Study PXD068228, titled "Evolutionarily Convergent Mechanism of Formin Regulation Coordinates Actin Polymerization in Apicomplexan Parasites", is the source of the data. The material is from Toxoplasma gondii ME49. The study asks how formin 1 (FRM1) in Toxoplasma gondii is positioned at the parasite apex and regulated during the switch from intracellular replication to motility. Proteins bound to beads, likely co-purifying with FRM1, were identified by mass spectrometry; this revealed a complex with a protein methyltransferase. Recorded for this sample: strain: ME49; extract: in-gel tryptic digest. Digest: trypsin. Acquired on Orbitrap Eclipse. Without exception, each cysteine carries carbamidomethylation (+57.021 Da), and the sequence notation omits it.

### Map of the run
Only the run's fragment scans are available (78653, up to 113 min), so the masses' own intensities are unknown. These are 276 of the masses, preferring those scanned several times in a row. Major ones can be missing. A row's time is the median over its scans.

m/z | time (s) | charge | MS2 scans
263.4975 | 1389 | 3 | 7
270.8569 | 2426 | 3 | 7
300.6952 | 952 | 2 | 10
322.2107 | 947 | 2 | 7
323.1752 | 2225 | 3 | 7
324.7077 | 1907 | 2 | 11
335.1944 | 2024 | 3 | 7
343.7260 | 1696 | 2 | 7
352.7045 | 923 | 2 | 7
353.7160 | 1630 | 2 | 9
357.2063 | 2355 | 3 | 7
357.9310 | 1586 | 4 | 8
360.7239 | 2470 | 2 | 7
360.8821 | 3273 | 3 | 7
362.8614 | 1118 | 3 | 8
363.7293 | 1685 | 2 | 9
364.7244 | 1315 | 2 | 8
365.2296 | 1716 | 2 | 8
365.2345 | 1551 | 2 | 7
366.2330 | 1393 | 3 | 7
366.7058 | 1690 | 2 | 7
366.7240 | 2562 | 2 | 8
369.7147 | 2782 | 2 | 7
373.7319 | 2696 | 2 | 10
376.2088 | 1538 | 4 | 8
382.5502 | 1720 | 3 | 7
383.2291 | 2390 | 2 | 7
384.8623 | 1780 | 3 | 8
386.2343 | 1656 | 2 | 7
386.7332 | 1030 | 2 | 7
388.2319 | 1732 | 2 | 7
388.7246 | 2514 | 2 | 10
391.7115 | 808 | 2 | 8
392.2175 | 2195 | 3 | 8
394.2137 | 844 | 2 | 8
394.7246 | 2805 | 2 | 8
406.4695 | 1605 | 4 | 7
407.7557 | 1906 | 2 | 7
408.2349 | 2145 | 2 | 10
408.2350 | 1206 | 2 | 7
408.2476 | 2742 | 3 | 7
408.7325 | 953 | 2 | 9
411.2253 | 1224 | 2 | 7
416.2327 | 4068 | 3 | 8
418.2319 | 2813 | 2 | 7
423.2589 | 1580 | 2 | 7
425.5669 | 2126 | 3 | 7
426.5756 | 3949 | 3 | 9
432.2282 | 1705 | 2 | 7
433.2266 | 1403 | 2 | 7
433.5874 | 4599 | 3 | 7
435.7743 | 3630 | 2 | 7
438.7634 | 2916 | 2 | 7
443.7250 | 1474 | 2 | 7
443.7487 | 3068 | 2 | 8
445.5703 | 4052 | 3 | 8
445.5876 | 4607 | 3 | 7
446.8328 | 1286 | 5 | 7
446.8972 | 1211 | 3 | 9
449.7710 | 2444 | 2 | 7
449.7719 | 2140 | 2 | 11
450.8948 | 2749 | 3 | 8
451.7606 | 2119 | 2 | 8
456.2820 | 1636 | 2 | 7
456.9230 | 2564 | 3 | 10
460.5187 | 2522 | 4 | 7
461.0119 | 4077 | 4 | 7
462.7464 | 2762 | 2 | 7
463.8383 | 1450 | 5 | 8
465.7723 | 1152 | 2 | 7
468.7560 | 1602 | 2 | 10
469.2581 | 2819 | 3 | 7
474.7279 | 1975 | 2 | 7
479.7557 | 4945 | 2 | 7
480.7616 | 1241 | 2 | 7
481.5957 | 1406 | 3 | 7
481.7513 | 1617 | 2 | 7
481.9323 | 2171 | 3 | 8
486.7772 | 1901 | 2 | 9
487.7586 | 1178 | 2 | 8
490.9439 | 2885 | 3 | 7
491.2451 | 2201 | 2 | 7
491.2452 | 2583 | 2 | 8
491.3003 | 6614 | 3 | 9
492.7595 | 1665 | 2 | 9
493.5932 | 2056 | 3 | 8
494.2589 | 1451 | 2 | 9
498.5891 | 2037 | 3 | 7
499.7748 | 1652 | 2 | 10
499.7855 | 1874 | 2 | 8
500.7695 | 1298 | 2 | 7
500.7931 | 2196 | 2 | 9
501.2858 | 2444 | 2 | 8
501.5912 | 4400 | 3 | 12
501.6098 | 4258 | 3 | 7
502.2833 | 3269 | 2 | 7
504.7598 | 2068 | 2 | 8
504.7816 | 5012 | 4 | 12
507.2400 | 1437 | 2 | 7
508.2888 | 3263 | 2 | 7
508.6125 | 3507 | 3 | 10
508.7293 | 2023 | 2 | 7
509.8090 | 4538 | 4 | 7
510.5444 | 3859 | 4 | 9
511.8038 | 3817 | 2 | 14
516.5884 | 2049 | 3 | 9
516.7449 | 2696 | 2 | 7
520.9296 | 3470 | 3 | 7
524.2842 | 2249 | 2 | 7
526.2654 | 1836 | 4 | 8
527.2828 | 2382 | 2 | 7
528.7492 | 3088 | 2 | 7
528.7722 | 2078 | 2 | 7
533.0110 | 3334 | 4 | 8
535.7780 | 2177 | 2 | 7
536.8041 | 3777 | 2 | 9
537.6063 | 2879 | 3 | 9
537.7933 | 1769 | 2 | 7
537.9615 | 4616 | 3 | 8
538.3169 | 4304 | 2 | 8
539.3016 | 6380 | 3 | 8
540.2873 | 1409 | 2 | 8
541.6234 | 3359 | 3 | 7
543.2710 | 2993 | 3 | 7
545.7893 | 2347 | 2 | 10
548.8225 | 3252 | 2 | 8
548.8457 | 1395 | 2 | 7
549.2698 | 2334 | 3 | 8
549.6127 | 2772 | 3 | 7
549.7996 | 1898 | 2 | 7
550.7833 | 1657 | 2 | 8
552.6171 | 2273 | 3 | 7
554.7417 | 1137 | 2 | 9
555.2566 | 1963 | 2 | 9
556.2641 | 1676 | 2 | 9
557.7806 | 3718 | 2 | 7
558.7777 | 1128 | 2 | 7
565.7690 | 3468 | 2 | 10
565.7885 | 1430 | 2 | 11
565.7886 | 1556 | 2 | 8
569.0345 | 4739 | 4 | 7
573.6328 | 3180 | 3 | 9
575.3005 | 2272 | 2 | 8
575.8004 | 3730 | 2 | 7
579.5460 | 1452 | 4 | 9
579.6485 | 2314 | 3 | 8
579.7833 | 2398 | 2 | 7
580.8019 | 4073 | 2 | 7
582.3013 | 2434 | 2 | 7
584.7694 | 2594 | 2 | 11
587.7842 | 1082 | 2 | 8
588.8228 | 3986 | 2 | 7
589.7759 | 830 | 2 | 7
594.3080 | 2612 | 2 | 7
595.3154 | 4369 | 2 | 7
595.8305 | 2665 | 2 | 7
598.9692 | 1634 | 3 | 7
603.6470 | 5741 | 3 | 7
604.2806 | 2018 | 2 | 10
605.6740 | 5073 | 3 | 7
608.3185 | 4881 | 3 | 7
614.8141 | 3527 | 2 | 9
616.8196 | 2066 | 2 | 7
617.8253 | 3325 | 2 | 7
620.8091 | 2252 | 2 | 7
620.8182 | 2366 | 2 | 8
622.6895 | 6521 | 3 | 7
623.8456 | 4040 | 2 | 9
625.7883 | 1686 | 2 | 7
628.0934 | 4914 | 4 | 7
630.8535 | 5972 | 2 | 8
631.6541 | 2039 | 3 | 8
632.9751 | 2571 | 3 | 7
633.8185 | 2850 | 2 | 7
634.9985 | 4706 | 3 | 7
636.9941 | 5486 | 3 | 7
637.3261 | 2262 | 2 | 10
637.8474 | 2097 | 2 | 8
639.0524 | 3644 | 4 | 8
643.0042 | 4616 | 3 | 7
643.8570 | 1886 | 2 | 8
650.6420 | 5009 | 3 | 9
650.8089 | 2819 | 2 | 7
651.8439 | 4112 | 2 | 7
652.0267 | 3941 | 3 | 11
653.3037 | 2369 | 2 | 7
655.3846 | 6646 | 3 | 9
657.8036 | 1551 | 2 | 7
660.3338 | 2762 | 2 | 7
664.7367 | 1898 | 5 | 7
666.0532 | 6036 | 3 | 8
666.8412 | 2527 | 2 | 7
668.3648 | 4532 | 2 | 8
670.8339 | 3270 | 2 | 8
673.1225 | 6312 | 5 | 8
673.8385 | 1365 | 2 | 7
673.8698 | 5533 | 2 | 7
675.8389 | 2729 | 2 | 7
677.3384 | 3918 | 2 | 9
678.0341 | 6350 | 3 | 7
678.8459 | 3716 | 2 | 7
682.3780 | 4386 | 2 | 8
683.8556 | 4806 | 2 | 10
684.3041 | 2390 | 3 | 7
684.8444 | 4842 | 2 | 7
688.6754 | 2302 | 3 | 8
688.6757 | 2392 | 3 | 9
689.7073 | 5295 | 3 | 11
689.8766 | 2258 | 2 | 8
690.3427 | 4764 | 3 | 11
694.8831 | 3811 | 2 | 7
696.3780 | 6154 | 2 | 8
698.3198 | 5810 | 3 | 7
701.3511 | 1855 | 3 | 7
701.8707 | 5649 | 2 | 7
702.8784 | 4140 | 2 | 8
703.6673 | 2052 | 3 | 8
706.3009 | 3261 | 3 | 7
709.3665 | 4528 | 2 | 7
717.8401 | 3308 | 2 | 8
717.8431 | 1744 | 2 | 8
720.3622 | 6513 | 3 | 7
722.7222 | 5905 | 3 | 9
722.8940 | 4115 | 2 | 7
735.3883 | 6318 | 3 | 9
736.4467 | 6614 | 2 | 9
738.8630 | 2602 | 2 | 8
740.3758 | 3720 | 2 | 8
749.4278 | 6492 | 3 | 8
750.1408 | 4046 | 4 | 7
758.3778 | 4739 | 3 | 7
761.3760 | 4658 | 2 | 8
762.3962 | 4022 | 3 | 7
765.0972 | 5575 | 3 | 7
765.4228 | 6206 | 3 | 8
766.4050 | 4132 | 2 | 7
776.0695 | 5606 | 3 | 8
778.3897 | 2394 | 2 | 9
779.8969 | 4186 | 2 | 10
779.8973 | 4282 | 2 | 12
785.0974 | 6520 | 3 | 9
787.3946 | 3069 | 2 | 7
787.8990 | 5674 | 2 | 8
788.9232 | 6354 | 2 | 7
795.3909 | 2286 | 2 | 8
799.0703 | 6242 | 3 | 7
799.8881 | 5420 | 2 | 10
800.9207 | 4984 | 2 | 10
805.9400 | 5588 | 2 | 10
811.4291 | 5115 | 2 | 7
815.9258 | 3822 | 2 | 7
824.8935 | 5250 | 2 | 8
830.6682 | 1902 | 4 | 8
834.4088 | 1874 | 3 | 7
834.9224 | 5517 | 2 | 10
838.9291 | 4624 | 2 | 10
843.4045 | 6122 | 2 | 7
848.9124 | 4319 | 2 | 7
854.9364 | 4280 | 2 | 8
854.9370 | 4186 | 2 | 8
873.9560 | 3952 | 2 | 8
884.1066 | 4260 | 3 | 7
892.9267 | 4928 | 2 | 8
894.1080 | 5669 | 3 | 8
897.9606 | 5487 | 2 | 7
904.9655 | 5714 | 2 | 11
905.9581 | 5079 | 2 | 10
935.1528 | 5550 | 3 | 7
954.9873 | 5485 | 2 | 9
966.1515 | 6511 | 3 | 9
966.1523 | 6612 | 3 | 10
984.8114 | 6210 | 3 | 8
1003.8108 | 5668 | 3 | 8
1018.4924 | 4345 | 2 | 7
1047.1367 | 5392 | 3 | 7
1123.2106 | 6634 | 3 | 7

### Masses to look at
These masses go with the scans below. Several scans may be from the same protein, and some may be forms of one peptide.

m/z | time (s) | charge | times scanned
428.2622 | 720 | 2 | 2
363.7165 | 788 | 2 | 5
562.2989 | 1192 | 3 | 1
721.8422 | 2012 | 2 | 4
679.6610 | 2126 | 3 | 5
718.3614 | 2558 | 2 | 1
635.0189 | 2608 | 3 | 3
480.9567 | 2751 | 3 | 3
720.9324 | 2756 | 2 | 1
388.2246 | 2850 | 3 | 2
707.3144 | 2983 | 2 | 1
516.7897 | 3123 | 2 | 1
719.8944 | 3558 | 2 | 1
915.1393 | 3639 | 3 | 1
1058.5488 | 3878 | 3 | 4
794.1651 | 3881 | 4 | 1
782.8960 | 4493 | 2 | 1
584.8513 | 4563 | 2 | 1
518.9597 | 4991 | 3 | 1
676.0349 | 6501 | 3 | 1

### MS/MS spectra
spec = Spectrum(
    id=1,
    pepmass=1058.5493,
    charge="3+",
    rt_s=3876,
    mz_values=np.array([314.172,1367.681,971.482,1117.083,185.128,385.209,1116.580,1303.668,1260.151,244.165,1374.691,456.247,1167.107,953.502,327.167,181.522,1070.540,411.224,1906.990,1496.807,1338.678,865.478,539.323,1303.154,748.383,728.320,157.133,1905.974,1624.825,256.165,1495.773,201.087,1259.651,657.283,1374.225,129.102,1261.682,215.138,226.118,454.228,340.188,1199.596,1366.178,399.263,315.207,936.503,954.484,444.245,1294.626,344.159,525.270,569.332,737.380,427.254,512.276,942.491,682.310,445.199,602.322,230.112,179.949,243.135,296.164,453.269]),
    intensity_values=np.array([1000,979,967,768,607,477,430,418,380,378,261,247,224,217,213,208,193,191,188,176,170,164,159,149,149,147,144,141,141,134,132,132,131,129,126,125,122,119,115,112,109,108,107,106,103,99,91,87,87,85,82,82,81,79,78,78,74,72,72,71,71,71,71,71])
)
Call: IAEIAASGQTPQTPALEKPAEVPGTNSAEAPK 99%
Peak labels:
y2: 244.165
y3: 315.207
y4: 444.245
y6: 602.322
y10: 971.482
y11: 1070.540
y12: 1199.596
y14: 1367.681
y15: 1495.773
y15^2: 748.383
y16: 1624.825
y19: 1905.974
y19^2: 953.502
y22^2: 1116.580
y23^2: 1167.107
y25^2: 1259.651
y26^2: 1303.154
y27^2: 1338.678
b2: 185.128
b3: 314.172
b4: 427.254
b6: 569.332
b10: 942.491
y1-18: 129.102
y26-17^2: 1294.626
b3-18: 296.164
a2: 157.133
a4: 399.263
internal-AE: 201.087
internal-EI-28: 215.138
internal-PQ: 226.118
internal-QT: 230.112
internal-EI: 243.135
internal-IAA: 256.165
internal-QTP: 327.167
internal-ASGQ: 344.159
internal-AEIA: 385.209
internal-PALE: 411.224
internal-PALEK: 539.323
y22^2 iso1: 1117.083
y25^2 iso1: 1260.151
y19 iso1: 1906.990

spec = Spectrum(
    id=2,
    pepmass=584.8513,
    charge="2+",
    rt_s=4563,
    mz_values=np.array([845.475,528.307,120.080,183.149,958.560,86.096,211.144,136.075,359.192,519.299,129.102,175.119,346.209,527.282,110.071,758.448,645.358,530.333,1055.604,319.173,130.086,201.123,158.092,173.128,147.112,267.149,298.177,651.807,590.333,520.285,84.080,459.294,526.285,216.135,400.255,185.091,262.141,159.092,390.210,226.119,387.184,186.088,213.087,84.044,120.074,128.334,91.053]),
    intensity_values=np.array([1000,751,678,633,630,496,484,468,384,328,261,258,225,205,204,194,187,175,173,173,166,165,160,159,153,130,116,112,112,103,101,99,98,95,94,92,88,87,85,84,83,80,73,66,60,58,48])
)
Call: LPLSLDAIAQK 99%
Peak labels:
y1: 147.112
y3: 346.209
y4: 459.294
y5: 530.333
y6: 645.358
y7: 758.448
y8: 845.475
y9: 958.560
y10: 1055.604
y10^2: 528.307
b2: 211.144
y1-18: 129.102
y1-17: 130.086
y10-18^2: 519.299
a2: 183.149
internal-LS-28: 173.128
internal-LS: 201.123
internal-PLS: 298.177
internal-PLSLD: 526.285
imm. Q-17: 84.044
imm. K-17: 84.080
imm. L/I: 86.096

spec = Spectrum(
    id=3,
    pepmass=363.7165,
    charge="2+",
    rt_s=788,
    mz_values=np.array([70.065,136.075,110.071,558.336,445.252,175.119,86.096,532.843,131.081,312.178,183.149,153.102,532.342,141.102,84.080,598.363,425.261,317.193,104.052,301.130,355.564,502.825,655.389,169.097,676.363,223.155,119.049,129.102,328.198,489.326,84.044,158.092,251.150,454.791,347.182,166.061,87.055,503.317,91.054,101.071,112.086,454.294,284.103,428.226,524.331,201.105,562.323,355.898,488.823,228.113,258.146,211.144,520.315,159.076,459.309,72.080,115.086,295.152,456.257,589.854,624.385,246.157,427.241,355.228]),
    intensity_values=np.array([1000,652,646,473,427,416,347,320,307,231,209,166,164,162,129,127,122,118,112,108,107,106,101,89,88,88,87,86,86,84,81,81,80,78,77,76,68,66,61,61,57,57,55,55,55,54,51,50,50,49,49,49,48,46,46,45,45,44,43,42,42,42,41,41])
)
Call: APLQAAR 95%
Peak labels:
y1: 175.119
y2: 246.157
y3: 317.193
y4: 445.252
y5: 558.336
y6: 655.389
y6^2: 328.198
b2: 169.097
y1-17: 158.092
y4-18: 427.241
y4-17: 428.226
a2: 141.102
imm. P: 70.065
imm. Q-17: 84.044
imm. L/I: 86.096
imm. Q: 101.071
imm. R-17: 112.086

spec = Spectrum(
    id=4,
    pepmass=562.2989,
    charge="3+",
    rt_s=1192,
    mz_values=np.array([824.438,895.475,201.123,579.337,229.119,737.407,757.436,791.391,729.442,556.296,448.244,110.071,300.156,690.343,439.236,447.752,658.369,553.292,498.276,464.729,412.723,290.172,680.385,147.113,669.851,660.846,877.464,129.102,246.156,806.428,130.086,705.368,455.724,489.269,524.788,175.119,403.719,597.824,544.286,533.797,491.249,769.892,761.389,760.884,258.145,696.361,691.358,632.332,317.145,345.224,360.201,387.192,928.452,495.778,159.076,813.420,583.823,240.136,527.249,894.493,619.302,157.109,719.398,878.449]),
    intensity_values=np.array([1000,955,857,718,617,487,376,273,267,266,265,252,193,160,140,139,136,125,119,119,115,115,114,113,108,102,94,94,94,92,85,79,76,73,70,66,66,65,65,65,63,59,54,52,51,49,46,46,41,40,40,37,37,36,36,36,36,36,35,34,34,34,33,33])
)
Call: RPLFSGVHTAQSGAEK 99%
Peak labels:
y1: 147.113
y5: 491.249
y6: 619.302
y7: 690.343
y8: 791.391
y9: 928.452
y9^2: 464.729
b6: 658.369
b7: 757.436
b8: 894.493
b8^2: 447.752
b9^2: 498.276
b10^2: 533.797
b11^2: 597.824
b13^2: 669.851
b14^2: 705.368
b15^2: 769.892
y1-18: 129.102
y1-17: 130.086
y2-18: 258.145
y4-17: 387.192
y9-18^2: 455.724
b3-18^2: 175.119
b8-17: 877.464
b8-17^2: 439.236
b9-18^2: 489.269
b10-18^2: 524.788
b12-18^2: 632.332
b13-18^2: 660.846
b14-18^2: 696.361
b15-18^2: 760.884
a7: 729.442
precursor-18^3: 556.296
imm. H: 110.071
b15-18^2 iso1: 761.389

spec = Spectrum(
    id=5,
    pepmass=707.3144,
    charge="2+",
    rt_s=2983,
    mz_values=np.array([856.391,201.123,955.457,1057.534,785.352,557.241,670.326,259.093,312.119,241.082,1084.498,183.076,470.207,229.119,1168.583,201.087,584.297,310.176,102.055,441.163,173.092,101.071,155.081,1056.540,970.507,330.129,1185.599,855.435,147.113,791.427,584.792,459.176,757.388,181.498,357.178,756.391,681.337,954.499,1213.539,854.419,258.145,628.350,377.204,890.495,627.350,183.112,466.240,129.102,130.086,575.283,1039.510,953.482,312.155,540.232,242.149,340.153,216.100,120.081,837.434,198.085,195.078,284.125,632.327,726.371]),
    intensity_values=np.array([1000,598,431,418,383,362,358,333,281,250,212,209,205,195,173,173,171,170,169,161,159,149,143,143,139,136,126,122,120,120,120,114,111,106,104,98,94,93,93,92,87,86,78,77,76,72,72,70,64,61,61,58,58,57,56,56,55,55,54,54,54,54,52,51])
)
Call: EAEEVADLSCYK 99%
Peak labels:
y1: 147.113
y2: 310.176
y3: 470.207
y4: 557.241
y5: 670.326
y6: 785.352
y7: 856.391
y8: 955.457
y9: 1084.498
y10: 1213.539
b2: 201.087
b3: 330.129
b4: 459.176
y1-18: 129.102
y1-17: 130.086
b2-18: 183.076
b3-18: 312.119
b4-18: 441.163
b5-18: 540.232
a1: 102.055
a2: 173.092
internal-LS-18: 183.112
internal-LS: 201.123
internal-EV: 229.119
internal-EE-18: 241.082
internal-EE: 259.093

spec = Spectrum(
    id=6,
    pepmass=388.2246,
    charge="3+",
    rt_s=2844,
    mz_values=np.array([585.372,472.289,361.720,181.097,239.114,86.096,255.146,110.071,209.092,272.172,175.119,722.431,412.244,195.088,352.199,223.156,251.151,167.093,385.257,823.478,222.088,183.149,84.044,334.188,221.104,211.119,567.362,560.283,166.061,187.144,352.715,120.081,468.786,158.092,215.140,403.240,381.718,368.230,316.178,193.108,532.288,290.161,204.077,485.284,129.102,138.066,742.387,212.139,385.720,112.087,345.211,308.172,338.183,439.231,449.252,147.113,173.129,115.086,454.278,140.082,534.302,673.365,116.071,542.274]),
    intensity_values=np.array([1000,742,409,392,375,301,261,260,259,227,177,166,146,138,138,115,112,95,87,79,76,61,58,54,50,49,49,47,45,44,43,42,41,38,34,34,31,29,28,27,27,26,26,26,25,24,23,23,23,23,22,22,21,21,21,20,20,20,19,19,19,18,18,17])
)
Call: EPITHLSLPR 99%
Peak labels:
y1: 175.119
y2: 272.172
y3: 385.257
y4: 472.289
y5: 585.372
y6: 722.431
y6^2: 361.720
y7: 823.478
y7^2: 412.244
y8^2: 468.786
y9^3: 345.211
y1-17: 158.092
y2-17: 255.146
y3-17: 368.230
y4-18: 454.278
y5-18: 567.362
y6-18^2: 352.715
y7-18^2: 403.240
b2-18: 209.092
b5-18: 560.283
b6-18: 673.365
internal-IT-28: 187.144
internal-TH-28: 211.119
internal-IT: 215.140
internal-TH-18: 221.104
internal-HL-28: 223.156
internal-TH: 239.114
internal-HL: 251.151
internal-ITH-18: 334.188
internal-HLS: 338.183
internal-ITH: 352.199
internal-THLS: 439.231
internal-PITH: 449.252
imm. E-18: 84.044
imm. L/I: 86.096
imm. H: 110.071
imm. R-17: 112.087

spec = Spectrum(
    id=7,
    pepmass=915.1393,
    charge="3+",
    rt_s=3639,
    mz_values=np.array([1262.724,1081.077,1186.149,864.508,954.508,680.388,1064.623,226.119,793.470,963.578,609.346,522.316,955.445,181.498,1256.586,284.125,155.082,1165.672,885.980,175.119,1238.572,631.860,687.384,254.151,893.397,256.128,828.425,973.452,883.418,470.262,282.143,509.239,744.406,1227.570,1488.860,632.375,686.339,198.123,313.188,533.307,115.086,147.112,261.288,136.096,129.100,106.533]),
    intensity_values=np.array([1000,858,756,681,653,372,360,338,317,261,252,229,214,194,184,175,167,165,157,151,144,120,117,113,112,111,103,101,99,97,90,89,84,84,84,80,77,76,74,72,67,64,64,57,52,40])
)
Call: GPSVSSGQTATPGEPQPTTVAIASPHLR 90%
Peak labels:
y1: 175.119
y4: 522.316
y5: 609.346
y6: 680.388
y7: 793.470
y8: 864.508
y9: 963.578
y10: 1064.623
y11: 1165.672
y12: 1262.724
y12^2: 631.860
y17^2: 885.980
b2: 155.082
b11: 973.452
b14: 1256.586
y13-17^2: 687.384
b11-18: 955.445
b14-18: 1238.572
internal-PQ-28: 198.123
internal-PQ: 226.119
internal-TPG: 256.128
internal-PGE: 284.125
internal-PTTVA: 470.262
internal-PGEPQ: 509.239

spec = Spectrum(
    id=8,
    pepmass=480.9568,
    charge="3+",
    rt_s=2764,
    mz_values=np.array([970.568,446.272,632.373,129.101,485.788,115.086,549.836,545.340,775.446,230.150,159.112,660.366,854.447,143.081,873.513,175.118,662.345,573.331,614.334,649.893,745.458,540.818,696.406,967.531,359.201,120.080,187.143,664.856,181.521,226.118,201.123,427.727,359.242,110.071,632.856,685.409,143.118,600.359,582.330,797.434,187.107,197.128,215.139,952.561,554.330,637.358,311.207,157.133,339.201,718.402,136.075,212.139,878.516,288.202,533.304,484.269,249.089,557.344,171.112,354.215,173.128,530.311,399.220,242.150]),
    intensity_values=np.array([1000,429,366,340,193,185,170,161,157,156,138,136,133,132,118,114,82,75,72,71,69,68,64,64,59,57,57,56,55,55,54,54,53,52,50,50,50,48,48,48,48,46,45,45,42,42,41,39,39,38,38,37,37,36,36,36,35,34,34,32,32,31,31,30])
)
Call: AAVTKPGALSVSALR 99%
Peak labels:
y1: 175.118
y2: 288.202
y3: 359.242
y4: 446.272
y5: 545.340
y6: 632.373
y7: 745.458
y9: 873.513
y10: 970.568
y10^2: 485.788
y11^2: 549.836
y12^2: 600.359
y13^2: 649.893
y14^2: 685.409
b2: 143.081
b3: 242.150
b8: 696.406
y10-18: 952.561
b10-18: 878.516
b12-17^2: 533.304
a2: 115.086
internal-AV-28: 143.118
internal-SV-28: 159.112
internal-AV: 171.112
internal-VT-28: 173.128
internal-SV: 187.107
internal-VT: 201.123
internal-TK-18: 212.139
internal-PGA: 226.118
internal-TK: 230.150
internal-PGAL: 339.201
internal-KPGA: 354.215
Further peaks fit a co-eluting peptide: LTM[Oxidation]LLGHSTLPSR (3+, m/z 481.27): b2 215.139, y3 359.201, y6 660.366, y8 854.447, y9 967.531

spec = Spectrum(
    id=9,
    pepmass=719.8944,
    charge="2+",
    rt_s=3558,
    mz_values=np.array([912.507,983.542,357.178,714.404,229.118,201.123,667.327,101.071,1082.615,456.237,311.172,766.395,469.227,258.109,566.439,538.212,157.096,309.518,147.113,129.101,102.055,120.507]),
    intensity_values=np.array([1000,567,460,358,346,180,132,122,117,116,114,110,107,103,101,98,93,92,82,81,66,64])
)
Call: VEQVAPTPEELVK 99%
Peak labels:
y1: 147.113
y6: 714.404
y8: 912.507
y9: 983.542
y10: 1082.615
b2: 229.118
b3: 357.178
y1-18: 129.101
a2: 201.123
internal-EQ: 258.109
internal-PEEL: 469.227
internal-PTPEEL: 667.327
imm. Q: 101.071
imm. E: 102.055

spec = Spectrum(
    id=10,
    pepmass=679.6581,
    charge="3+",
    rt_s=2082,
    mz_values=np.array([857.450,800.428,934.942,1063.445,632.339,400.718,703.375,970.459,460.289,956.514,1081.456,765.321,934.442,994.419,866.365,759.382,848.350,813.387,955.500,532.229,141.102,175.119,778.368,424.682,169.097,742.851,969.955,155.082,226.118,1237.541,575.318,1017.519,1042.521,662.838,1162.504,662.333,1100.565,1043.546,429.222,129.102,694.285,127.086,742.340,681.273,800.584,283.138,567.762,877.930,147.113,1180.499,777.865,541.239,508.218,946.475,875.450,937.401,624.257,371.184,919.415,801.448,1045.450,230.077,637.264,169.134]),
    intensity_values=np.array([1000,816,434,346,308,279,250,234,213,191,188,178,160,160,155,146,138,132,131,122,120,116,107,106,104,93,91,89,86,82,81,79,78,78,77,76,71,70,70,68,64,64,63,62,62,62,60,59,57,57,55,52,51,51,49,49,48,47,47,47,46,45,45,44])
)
Call: APSHDEGATAGSVGPAGDALTR 99%
Peak labels:
y1: 175.119
y4: 460.289
y5: 575.318
y6: 632.339
y7: 703.375
y8: 800.428
y8^2: 400.718
y9: 857.450
y9^2: 429.222
y10: 956.514
y11: 1043.546
y12: 1100.565
y20^2: 934.942
b2: 169.097
b5: 508.218
b6: 637.264
b7: 694.285
b8: 765.321
b9: 866.365
b10: 937.401
b11: 994.419
b12: 1081.456
b12^2: 541.239
b14: 1237.541
b9-18: 848.350
b9-18^2: 424.682
b12-18: 1063.445
b12-18^2: 532.229
b13-18: 1162.504
a2: 141.102
internal-GP-28: 127.086
internal-GP: 155.082
internal-GPA: 226.118
internal-GPAG: 283.138

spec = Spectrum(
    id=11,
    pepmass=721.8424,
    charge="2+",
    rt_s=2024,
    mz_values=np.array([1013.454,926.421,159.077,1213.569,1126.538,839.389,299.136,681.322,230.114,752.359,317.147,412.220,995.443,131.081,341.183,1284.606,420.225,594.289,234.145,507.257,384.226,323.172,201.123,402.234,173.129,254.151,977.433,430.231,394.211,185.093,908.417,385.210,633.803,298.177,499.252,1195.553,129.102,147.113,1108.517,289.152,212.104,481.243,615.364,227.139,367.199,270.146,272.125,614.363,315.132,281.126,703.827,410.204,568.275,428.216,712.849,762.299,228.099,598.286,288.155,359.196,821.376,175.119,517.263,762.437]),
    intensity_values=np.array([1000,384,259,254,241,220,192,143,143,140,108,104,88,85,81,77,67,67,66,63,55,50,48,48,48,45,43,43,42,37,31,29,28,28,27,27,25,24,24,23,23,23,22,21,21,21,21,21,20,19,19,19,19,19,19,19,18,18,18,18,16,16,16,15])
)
Call: SAASLSSSASSSWSK 99%
Peak labels:
y1: 147.113
y2: 234.145
y3: 420.225
y4: 507.257
y5: 594.289
y6: 681.322
y7: 752.359
y8: 839.389
y9: 926.421
y10: 1013.454
y11: 1126.538
y12: 1213.569
y13: 1284.606
b2: 159.077
b3: 230.114
b4: 317.147
b5: 430.231
b6: 517.263
y1-18: 129.102
y8-18: 821.376
y9-18: 908.417
y10-18: 995.443
y12-18: 1195.553
y12-18^2: 598.286
y13-18^2: 633.803
b3-18: 212.104
b4-18: 299.136
b5-18: 412.220
b6-18: 499.252
a2: 131.081
a4: 289.152
a5: 402.234
internal-SL-28: 173.129
internal-SL: 201.123
internal-SLS-18: 270.146
internal-SLS: 288.155
internal-ASLS: 359.196

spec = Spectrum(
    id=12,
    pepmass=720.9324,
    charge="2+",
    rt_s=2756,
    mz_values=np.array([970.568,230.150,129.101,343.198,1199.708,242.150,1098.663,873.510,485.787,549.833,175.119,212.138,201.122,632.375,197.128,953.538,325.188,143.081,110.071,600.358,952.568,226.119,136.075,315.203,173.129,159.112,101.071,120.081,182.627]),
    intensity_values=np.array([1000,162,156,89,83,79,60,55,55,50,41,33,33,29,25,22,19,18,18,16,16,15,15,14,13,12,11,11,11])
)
Same neutral mass as scan 8, at another charge and at about the same time. Shared peaks include scan 8's b3, y1, y6, y9, y10, y10^2, y11^2 and y12^2.
Call: AAVTKPGALSVSALR 99%
Peak labels:
y1: 175.119
y6: 632.375
y9: 873.510
y10: 970.568
y10^2: 485.787
y11: 1098.663
y11^2: 549.833
y12: 1199.708
y12^2: 600.358
b2: 143.081
b3: 242.150
b4: 343.198
y10-17: 953.538
b4-18: 325.188
a4: 315.203
internal-VT-28: 173.129
internal-VT: 201.122
internal-TK-18: 212.138
internal-PGA: 226.119
internal-TK: 230.150

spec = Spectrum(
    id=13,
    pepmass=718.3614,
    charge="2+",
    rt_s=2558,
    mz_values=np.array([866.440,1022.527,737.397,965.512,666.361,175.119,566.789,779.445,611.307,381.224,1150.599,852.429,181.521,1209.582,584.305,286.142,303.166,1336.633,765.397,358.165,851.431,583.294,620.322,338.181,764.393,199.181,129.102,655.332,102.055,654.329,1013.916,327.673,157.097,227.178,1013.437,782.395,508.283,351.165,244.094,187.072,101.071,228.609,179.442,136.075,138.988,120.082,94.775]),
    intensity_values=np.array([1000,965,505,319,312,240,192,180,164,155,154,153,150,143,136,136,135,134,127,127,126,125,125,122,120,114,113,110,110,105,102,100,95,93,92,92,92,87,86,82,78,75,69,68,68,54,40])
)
Call: VGEQGVEASAGIYR 99%
Peak labels:
y1: 175.119
y2: 338.181
y4: 508.283
y6: 666.361
y7: 737.397
y8: 866.440
y9: 965.512
y10: 1022.527
y11: 1150.599
y13: 1336.633
b2: 157.097
b3: 286.142
y11-18^2: 566.789
a2: 129.102
internal-GE: 187.072
imm. Q: 101.071
imm. E: 102.055
imm. Y: 136.075

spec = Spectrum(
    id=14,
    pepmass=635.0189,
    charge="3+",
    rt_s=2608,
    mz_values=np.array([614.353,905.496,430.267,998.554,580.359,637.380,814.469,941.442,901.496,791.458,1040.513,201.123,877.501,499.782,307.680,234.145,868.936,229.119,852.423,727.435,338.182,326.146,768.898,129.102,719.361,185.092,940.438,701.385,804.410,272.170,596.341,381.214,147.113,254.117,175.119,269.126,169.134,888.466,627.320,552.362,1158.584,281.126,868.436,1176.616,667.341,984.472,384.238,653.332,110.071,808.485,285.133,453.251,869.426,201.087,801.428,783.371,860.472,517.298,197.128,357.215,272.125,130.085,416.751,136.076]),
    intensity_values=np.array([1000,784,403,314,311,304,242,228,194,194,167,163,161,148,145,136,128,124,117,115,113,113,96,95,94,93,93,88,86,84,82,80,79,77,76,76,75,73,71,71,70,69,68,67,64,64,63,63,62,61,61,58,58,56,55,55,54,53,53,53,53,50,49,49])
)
Call: VRQPVGPGNPSSIPSPVSK 99%
Peak labels:
y1: 147.113
y2: 234.145
y4: 430.267
y5: 517.298
y6: 614.353
y6^2: 307.680
y7: 727.435
y8: 814.469
y9: 901.496
y10: 998.554
y10^2: 499.782
b3: 384.238
b5: 580.359
b6: 637.380
b8: 791.458
b9: 905.496
b9^2: 453.251
b12: 1176.616
y1-18: 129.102
y1-17: 130.085
y6-18: 596.341
b9-17: 888.466
a5: 552.362
a9: 877.501
internal-PV-28: 169.134
internal-PS: 185.092
internal-PV: 197.128
internal-SI: 201.123
internal-PGN: 269.126
internal-PSS: 272.125
internal-GPGN: 326.146
internal-PSPV: 381.214

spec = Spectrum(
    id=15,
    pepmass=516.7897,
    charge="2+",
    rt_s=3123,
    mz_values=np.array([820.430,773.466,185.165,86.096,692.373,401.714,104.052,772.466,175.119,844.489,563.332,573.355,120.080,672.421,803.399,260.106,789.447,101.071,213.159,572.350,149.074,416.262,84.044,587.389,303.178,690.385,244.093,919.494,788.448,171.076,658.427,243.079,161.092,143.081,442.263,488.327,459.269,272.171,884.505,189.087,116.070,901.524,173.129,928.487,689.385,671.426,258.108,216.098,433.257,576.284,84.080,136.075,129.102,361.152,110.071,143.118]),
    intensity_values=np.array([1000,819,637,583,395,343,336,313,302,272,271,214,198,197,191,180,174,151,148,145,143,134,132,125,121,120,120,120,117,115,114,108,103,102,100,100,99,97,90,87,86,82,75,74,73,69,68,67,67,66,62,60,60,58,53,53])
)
Call: STADAVSLLR 99%
Peak labels:
y1: 175.119
y4: 488.327
y5: 587.389
y6: 658.427
y7: 773.466
y8: 844.489
b2: 189.087
b2-18: 171.076
a2: 161.092
internal-ADA: 258.108
imm. L/I: 86.096
Further peaks fit a co-eluting peptide: LVQEFLQR (2+, m/z 516.79): b2 213.159, y2 303.178, y3 416.262, y4 563.332, y5 692.373, y6 820.430

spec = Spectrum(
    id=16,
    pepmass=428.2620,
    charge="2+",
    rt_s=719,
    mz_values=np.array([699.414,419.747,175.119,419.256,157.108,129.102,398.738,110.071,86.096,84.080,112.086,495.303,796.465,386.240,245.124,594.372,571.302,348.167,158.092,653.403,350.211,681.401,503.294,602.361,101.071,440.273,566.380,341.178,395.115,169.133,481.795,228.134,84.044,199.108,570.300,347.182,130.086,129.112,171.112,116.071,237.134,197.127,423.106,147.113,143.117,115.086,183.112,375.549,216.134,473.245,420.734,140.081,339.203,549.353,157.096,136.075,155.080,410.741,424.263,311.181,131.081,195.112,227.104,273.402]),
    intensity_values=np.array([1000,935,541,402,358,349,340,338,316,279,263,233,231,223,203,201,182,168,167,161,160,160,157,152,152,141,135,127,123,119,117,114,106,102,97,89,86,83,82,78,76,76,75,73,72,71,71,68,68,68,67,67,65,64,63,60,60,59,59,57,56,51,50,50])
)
Call: RPVAAVSR 99%
Peak labels:
y1: 175.119
y5: 503.294
y6: 602.361
y7: 699.414
y7^2: 350.211
b4: 424.263
b5: 495.303
b6: 594.372
b7: 681.401
y1-18: 157.108
y1-17: 158.092
y2-17: 245.124
b2-17: 237.134
a1: 129.112
a6: 566.380
precursor-18^2: 419.256
precursor-17^2: 419.747
internal-VA-28: 143.117
internal-PV-28: 169.133
internal-VA: 171.112
internal-PV: 197.127
internal-PVAA: 339.203
imm. R-17: 112.086

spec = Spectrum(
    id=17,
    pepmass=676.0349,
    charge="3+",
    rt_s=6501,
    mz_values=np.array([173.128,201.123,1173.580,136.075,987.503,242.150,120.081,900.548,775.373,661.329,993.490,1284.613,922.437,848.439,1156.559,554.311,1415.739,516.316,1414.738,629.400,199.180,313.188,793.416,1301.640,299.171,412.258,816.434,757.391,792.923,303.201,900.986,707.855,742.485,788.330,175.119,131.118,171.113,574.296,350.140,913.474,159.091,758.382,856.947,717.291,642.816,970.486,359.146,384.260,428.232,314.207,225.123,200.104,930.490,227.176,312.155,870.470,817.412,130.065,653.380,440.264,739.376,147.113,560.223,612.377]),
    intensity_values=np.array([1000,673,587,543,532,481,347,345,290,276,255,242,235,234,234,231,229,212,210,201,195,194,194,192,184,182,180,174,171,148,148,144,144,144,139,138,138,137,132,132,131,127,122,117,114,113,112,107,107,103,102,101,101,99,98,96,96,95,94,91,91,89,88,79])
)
Call: SLLQAVLQWGNYVNHGVK 99%
Peak labels:
y1: 147.113
y3: 303.201
y4: 440.264
y5: 554.311
y6: 653.380
y7: 816.434
y8: 930.490
y9: 987.503
y10: 1173.580
y11: 1301.640
y12: 1414.738
y12^2: 707.855
y13^2: 757.391
y14^2: 792.923
y15^2: 856.947
y16^2: 913.474
b2: 201.123
b3: 314.207
b6: 612.377
y9-17: 970.486
y10-17: 1156.559
y11-17: 1284.613
y11-17^2: 642.816
y15-17^2: 848.439
a2: 173.128
internal-AV: 171.113
internal-QA: 200.104
internal-LQ: 242.150
internal-QAV: 299.171
internal-LQA: 313.188
internal-LQAV: 412.258
internal-LQW: 428.232
imm. Y: 136.075
imm. W: 159.091
y12 iso1: 1415.739
Further peaks fit a co-eluting peptide: LLPGGGATEM[Oxidation]AISALLLANAK (3+, m/z 676.38): b2 227.176, y5 516.316, y6 629.400, y7 742.485, y9 900.548

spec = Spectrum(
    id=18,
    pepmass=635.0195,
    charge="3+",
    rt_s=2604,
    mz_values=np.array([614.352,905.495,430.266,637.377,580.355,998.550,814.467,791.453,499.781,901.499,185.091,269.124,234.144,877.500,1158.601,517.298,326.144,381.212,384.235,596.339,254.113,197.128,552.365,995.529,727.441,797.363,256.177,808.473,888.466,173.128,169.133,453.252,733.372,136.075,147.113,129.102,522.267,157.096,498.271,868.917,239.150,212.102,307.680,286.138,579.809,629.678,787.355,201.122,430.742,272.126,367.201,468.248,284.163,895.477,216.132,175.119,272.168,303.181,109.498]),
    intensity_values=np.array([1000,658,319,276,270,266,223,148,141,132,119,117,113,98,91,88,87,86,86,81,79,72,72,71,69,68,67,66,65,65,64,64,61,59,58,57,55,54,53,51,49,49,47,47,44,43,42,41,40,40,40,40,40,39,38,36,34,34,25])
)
Same precursor as scan 14 and at about the same time. The peaks in common include that scan's y5, y6, y6^2, y7, y8, y9, y10 and y10^2.
Call: VRQPVGPGNPSSIPSPVSK 99%
Peak labels:
y1: 147.113
y2: 234.144
y4: 430.266
y5: 517.298
y6: 614.352
y6^2: 307.680
y7: 727.441
y8: 814.467
y9: 901.499
y10: 998.550
y10^2: 499.781
b2: 256.177
b3: 384.235
b5: 580.355
b6: 637.377
b8: 791.453
b9: 905.495
b9^2: 453.252
y1-18: 129.102
y2-18: 216.132
y6-18: 596.339
b2-17: 239.150
b9-17: 888.466
b12-18: 1158.601
b12-18^2: 579.809
a5: 552.365
a9: 877.500
internal-VG: 157.096
internal-PV-28: 169.133
internal-SI-28: 173.128
internal-PS: 185.091
internal-PV: 197.128
internal-SI: 201.122
internal-NP: 212.102
internal-PSS-18: 254.113
internal-PGN: 269.124
internal-PSS: 272.126
internal-SPV: 284.163
internal-GPGN: 326.144
internal-PSPV: 381.212
internal-PSPVS: 468.248
internal-PVGPGN: 522.267

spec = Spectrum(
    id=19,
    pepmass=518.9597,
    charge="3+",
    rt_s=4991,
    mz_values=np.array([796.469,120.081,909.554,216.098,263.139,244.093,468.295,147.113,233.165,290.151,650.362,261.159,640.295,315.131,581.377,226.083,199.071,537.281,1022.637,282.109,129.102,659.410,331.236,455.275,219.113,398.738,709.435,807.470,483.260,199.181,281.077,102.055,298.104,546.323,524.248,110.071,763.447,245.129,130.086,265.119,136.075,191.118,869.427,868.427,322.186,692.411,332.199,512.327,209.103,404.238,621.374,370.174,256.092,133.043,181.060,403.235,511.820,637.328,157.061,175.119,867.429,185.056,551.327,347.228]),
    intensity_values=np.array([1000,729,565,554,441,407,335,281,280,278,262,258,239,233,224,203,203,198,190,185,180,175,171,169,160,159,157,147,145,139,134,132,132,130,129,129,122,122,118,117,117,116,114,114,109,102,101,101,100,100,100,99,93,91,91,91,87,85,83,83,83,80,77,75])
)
Call: NEAAFLLSQIHAIK 99%
Peak labels:
y1: 147.113
y3: 331.236
y4: 468.295
y5: 581.377
y6: 709.435
y7: 796.469
y7^2: 398.738
y8: 909.554
y8^2: 455.275
y9: 1022.637
y9^2: 511.820
b2: 244.093
b3: 315.131
y1-18: 129.102
y1-17: 130.086
y6-17: 692.411
b2-18: 226.083
b3-17: 298.104
a2: 216.098
internal-AF-28: 191.118
internal-HA: 209.103
internal-AF: 219.113
internal-FL-28: 233.165
internal-FL: 261.159
internal-AAF: 290.151
internal-IHA: 322.186
internal-AFL: 332.199
internal-AAFL: 403.235
imm. E: 102.055
imm. H: 110.071
imm. F: 120.081

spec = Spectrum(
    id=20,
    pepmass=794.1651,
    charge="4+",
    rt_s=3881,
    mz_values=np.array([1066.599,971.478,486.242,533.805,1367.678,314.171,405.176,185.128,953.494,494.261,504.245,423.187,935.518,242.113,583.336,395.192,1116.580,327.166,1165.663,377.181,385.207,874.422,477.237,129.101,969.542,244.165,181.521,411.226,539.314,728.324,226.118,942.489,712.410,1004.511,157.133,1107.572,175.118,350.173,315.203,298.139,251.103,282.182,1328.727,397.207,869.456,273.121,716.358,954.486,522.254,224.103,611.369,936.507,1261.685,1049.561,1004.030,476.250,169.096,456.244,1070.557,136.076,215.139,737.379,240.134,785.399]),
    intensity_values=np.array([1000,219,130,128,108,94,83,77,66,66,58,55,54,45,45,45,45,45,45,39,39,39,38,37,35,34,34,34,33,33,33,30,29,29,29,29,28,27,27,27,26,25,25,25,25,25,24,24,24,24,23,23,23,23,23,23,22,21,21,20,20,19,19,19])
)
Same neutral mass as scan 1, at another charge and at about the same time. The peaks in common include scan 1's b10, y2, y3, y10, y11, y14, y19^2 and y22^2.
Call: IAEIAASGQTPQTPALEKPAEVPGTNSAEAPK 90%
Peak labels:
y2: 244.165
y3: 315.203
y7: 716.358
y9: 874.422
y10: 971.478
y10^2: 486.242
y11: 1070.557
y14: 1367.678
y17^2: 869.456
y19^2: 953.494
y20^2: 1004.030
y22^2: 1116.580
b2: 185.128
b3: 314.171
b10: 942.489
y1-18: 129.101
y7-17^2: 350.173
y10-18^2: 477.237
y22-18^2: 1107.572
a2: 157.133
internal-SGQ: 273.121
internal-PAL: 282.182
internal-PAE: 298.139
internal-QTP: 327.166
internal-AEIA: 385.207
internal-PAEV: 397.207
internal-PALE: 411.226
internal-PAEVP: 494.261

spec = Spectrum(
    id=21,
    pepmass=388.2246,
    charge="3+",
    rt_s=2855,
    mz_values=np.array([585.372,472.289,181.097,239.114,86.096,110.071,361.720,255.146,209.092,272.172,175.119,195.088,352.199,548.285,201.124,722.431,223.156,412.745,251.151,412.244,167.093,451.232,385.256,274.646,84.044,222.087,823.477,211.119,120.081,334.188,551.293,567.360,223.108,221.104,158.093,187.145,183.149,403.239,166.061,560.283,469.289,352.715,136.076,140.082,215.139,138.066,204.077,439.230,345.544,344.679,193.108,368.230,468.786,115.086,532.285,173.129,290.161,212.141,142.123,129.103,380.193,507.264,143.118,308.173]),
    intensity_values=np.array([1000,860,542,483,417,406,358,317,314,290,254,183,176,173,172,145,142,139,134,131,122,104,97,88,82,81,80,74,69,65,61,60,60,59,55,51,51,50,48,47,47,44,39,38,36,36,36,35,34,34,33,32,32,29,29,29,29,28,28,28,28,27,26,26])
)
Same precursor as scan 6 and at about the same time. The peaks in common include that scan's y3, y4, y5, y6, y6^2, y7, y7^2 and y8^2.
Call: EPITHLSLPR 99%
Peak labels:
y1: 175.119
y2: 272.172
y3: 385.256
y4: 472.289
y5: 585.372
y6: 722.431
y6^2: 361.720
y7: 823.477
y7^2: 412.244
y8^2: 468.786
y1-17: 158.093
y2-17: 255.146
y3-17: 368.230
y5-18: 567.360
y6-18^2: 352.715
y7-18^2: 403.239
b2-18: 209.092
b5-18: 560.283
internal-LS-28: 173.129
internal-IT-28: 187.145
internal-LS: 201.124
internal-TH-28: 211.119
internal-IT: 215.139
internal-TH-18: 221.104
internal-HL-28: 223.156
internal-TH: 239.114
internal-HL: 251.151
internal-ITH-18: 334.188
internal-ITH: 352.199
internal-THLS: 439.230
imm. E-18: 84.044
imm. L/I: 86.096
imm. H: 110.071
y7^2 iso1: 412.745

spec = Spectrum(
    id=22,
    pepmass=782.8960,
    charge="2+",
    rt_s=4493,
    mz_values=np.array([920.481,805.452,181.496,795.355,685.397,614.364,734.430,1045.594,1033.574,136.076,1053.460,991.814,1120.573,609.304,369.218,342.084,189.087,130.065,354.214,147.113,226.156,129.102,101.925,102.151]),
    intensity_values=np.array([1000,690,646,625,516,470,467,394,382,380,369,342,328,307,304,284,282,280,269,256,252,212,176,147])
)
Call: LSDESIDAPVSYLR 90%
Peak labels:
y6: 734.430
y7: 805.452
y8: 920.481
y9: 1033.574
imm. Y: 136.076

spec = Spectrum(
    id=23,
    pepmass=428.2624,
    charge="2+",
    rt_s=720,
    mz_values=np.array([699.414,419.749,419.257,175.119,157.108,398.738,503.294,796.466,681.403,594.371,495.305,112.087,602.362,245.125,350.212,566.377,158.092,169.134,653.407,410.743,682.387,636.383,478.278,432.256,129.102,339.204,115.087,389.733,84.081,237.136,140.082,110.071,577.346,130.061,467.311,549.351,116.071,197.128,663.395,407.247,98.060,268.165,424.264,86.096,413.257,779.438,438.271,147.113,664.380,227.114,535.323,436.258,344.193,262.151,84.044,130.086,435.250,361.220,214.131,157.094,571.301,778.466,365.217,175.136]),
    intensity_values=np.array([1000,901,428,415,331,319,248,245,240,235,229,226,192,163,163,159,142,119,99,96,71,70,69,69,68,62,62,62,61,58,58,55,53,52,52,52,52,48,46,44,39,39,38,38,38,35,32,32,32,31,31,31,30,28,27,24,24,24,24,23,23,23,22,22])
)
Same precursor as scan 16 and at about the same time. The peaks in common include scan 16's b5, b6, b7, y1, y5, y6, y7 and y7^2.
Call: RPVAAVSR 99%
Peak labels:
y1: 175.119
y2: 262.151
y3: 361.220
y4: 432.256
y5: 503.294
y6: 602.362
y7: 699.414
y7^2: 350.212
b4: 424.264
b5: 495.305
b6: 594.371
b7: 681.403
y1-18: 157.108
y1-17: 158.092
y2-17: 245.125
y3-17: 344.193
y7-17: 682.387
b2-17: 237.136
b5-17: 478.278
b6-17: 577.346
b7-18: 663.395
b7-17: 664.380
a5: 467.311
a6: 566.377
a7: 653.407
precursor-18^2: 419.257
precursor-17^2: 419.749
internal-PV-28: 169.134
internal-PV: 197.128
internal-PVA: 268.165
internal-PVAA: 339.204
internal-PVAAV: 438.271
imm. R-17: 112.087

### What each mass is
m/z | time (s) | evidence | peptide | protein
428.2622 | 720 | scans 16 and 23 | RPVAAVSR | Leucine rich repeat-containing protein (A0A125YW80)
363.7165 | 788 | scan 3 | APLQAAR | Leucine rich repeat-containing protein (A0A125YW80)
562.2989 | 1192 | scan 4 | RPLFSGVHTAQSGAEK | Leucine rich repeat-containing protein (A0A125YW80)
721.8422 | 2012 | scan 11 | SAASLSSSASSSWSK | Leucine rich repeat-containing protein (A0A125YW80)
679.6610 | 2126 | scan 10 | APSHDEGATAGSVGPAGDALTR | FRM2
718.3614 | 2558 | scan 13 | VGEQGVEASAGIYR | FRM2
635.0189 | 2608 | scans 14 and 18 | VRQPVGPGNPSSIPSPVSK | Leucine rich repeat-containing protein (A0A125YW80)
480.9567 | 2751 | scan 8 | AAVTKPGALSVSALR | Leucine rich repeat-containing protein (A0A125YW80)
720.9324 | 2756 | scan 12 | AAVTKPGALSVSALR | Leucine rich repeat-containing protein (A0A125YW80)
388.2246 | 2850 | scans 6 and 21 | EPITHLSLPR | Leucine rich repeat-containing protein (A0A125YW80)
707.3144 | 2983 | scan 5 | EAEEVADLSCYK | Leucine rich repeat-containing protein (A0A125YW80)
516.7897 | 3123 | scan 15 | STADAVSLLR | FRM2
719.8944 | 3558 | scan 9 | VEQVAPTPEELVK | FRM2
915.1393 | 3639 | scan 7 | GPSVSSGQTATPGEPQPTTVAIASPHLR | FRM2
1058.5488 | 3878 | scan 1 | IAEIAASGQTPQTPALEKPAEVPGTNSAEAPK | Leucine rich repeat-containing protein (A0A125YW80)
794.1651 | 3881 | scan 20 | IAEIAASGQTPQTPALEKPAEVPGTNSAEAPK | Leucine rich repeat-containing protein (A0A125YW80)
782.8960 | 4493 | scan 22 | LSDESIDAPVSYLR | FRM2
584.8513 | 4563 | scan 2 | LPLSLDAIAQK | FRM2
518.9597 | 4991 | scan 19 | NEAAFLLSQIHAIK | FRM2
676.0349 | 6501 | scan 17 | SLLQAVLQWGNYVNHGVK | FRM2

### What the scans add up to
- Scans 1, 3, 4, 5, 6, 8, 11, 12, 14, 16, 18, 20, 21 and 23: 9 peptides of Leucine rich repeat-containing protein (TGME49_294930, A0A125YW80). These scans cover residues 74-92, 119-134, 139-153, 172-178, 199-213, 309-358 and 388-399 of its 774 residues.
- Scans 2, 7, 9, 10, 13, 15, 17, 19 and 22: 9 peptides of Formin FRM2 (FRM2, A0A125YM16). These scans cover residues 2586-2613, 2691-2704, 3045-3066, 3516-3526, 3543-3555, 3629-3646, 3751-3778 and 4620-4629 of its 4709 residues.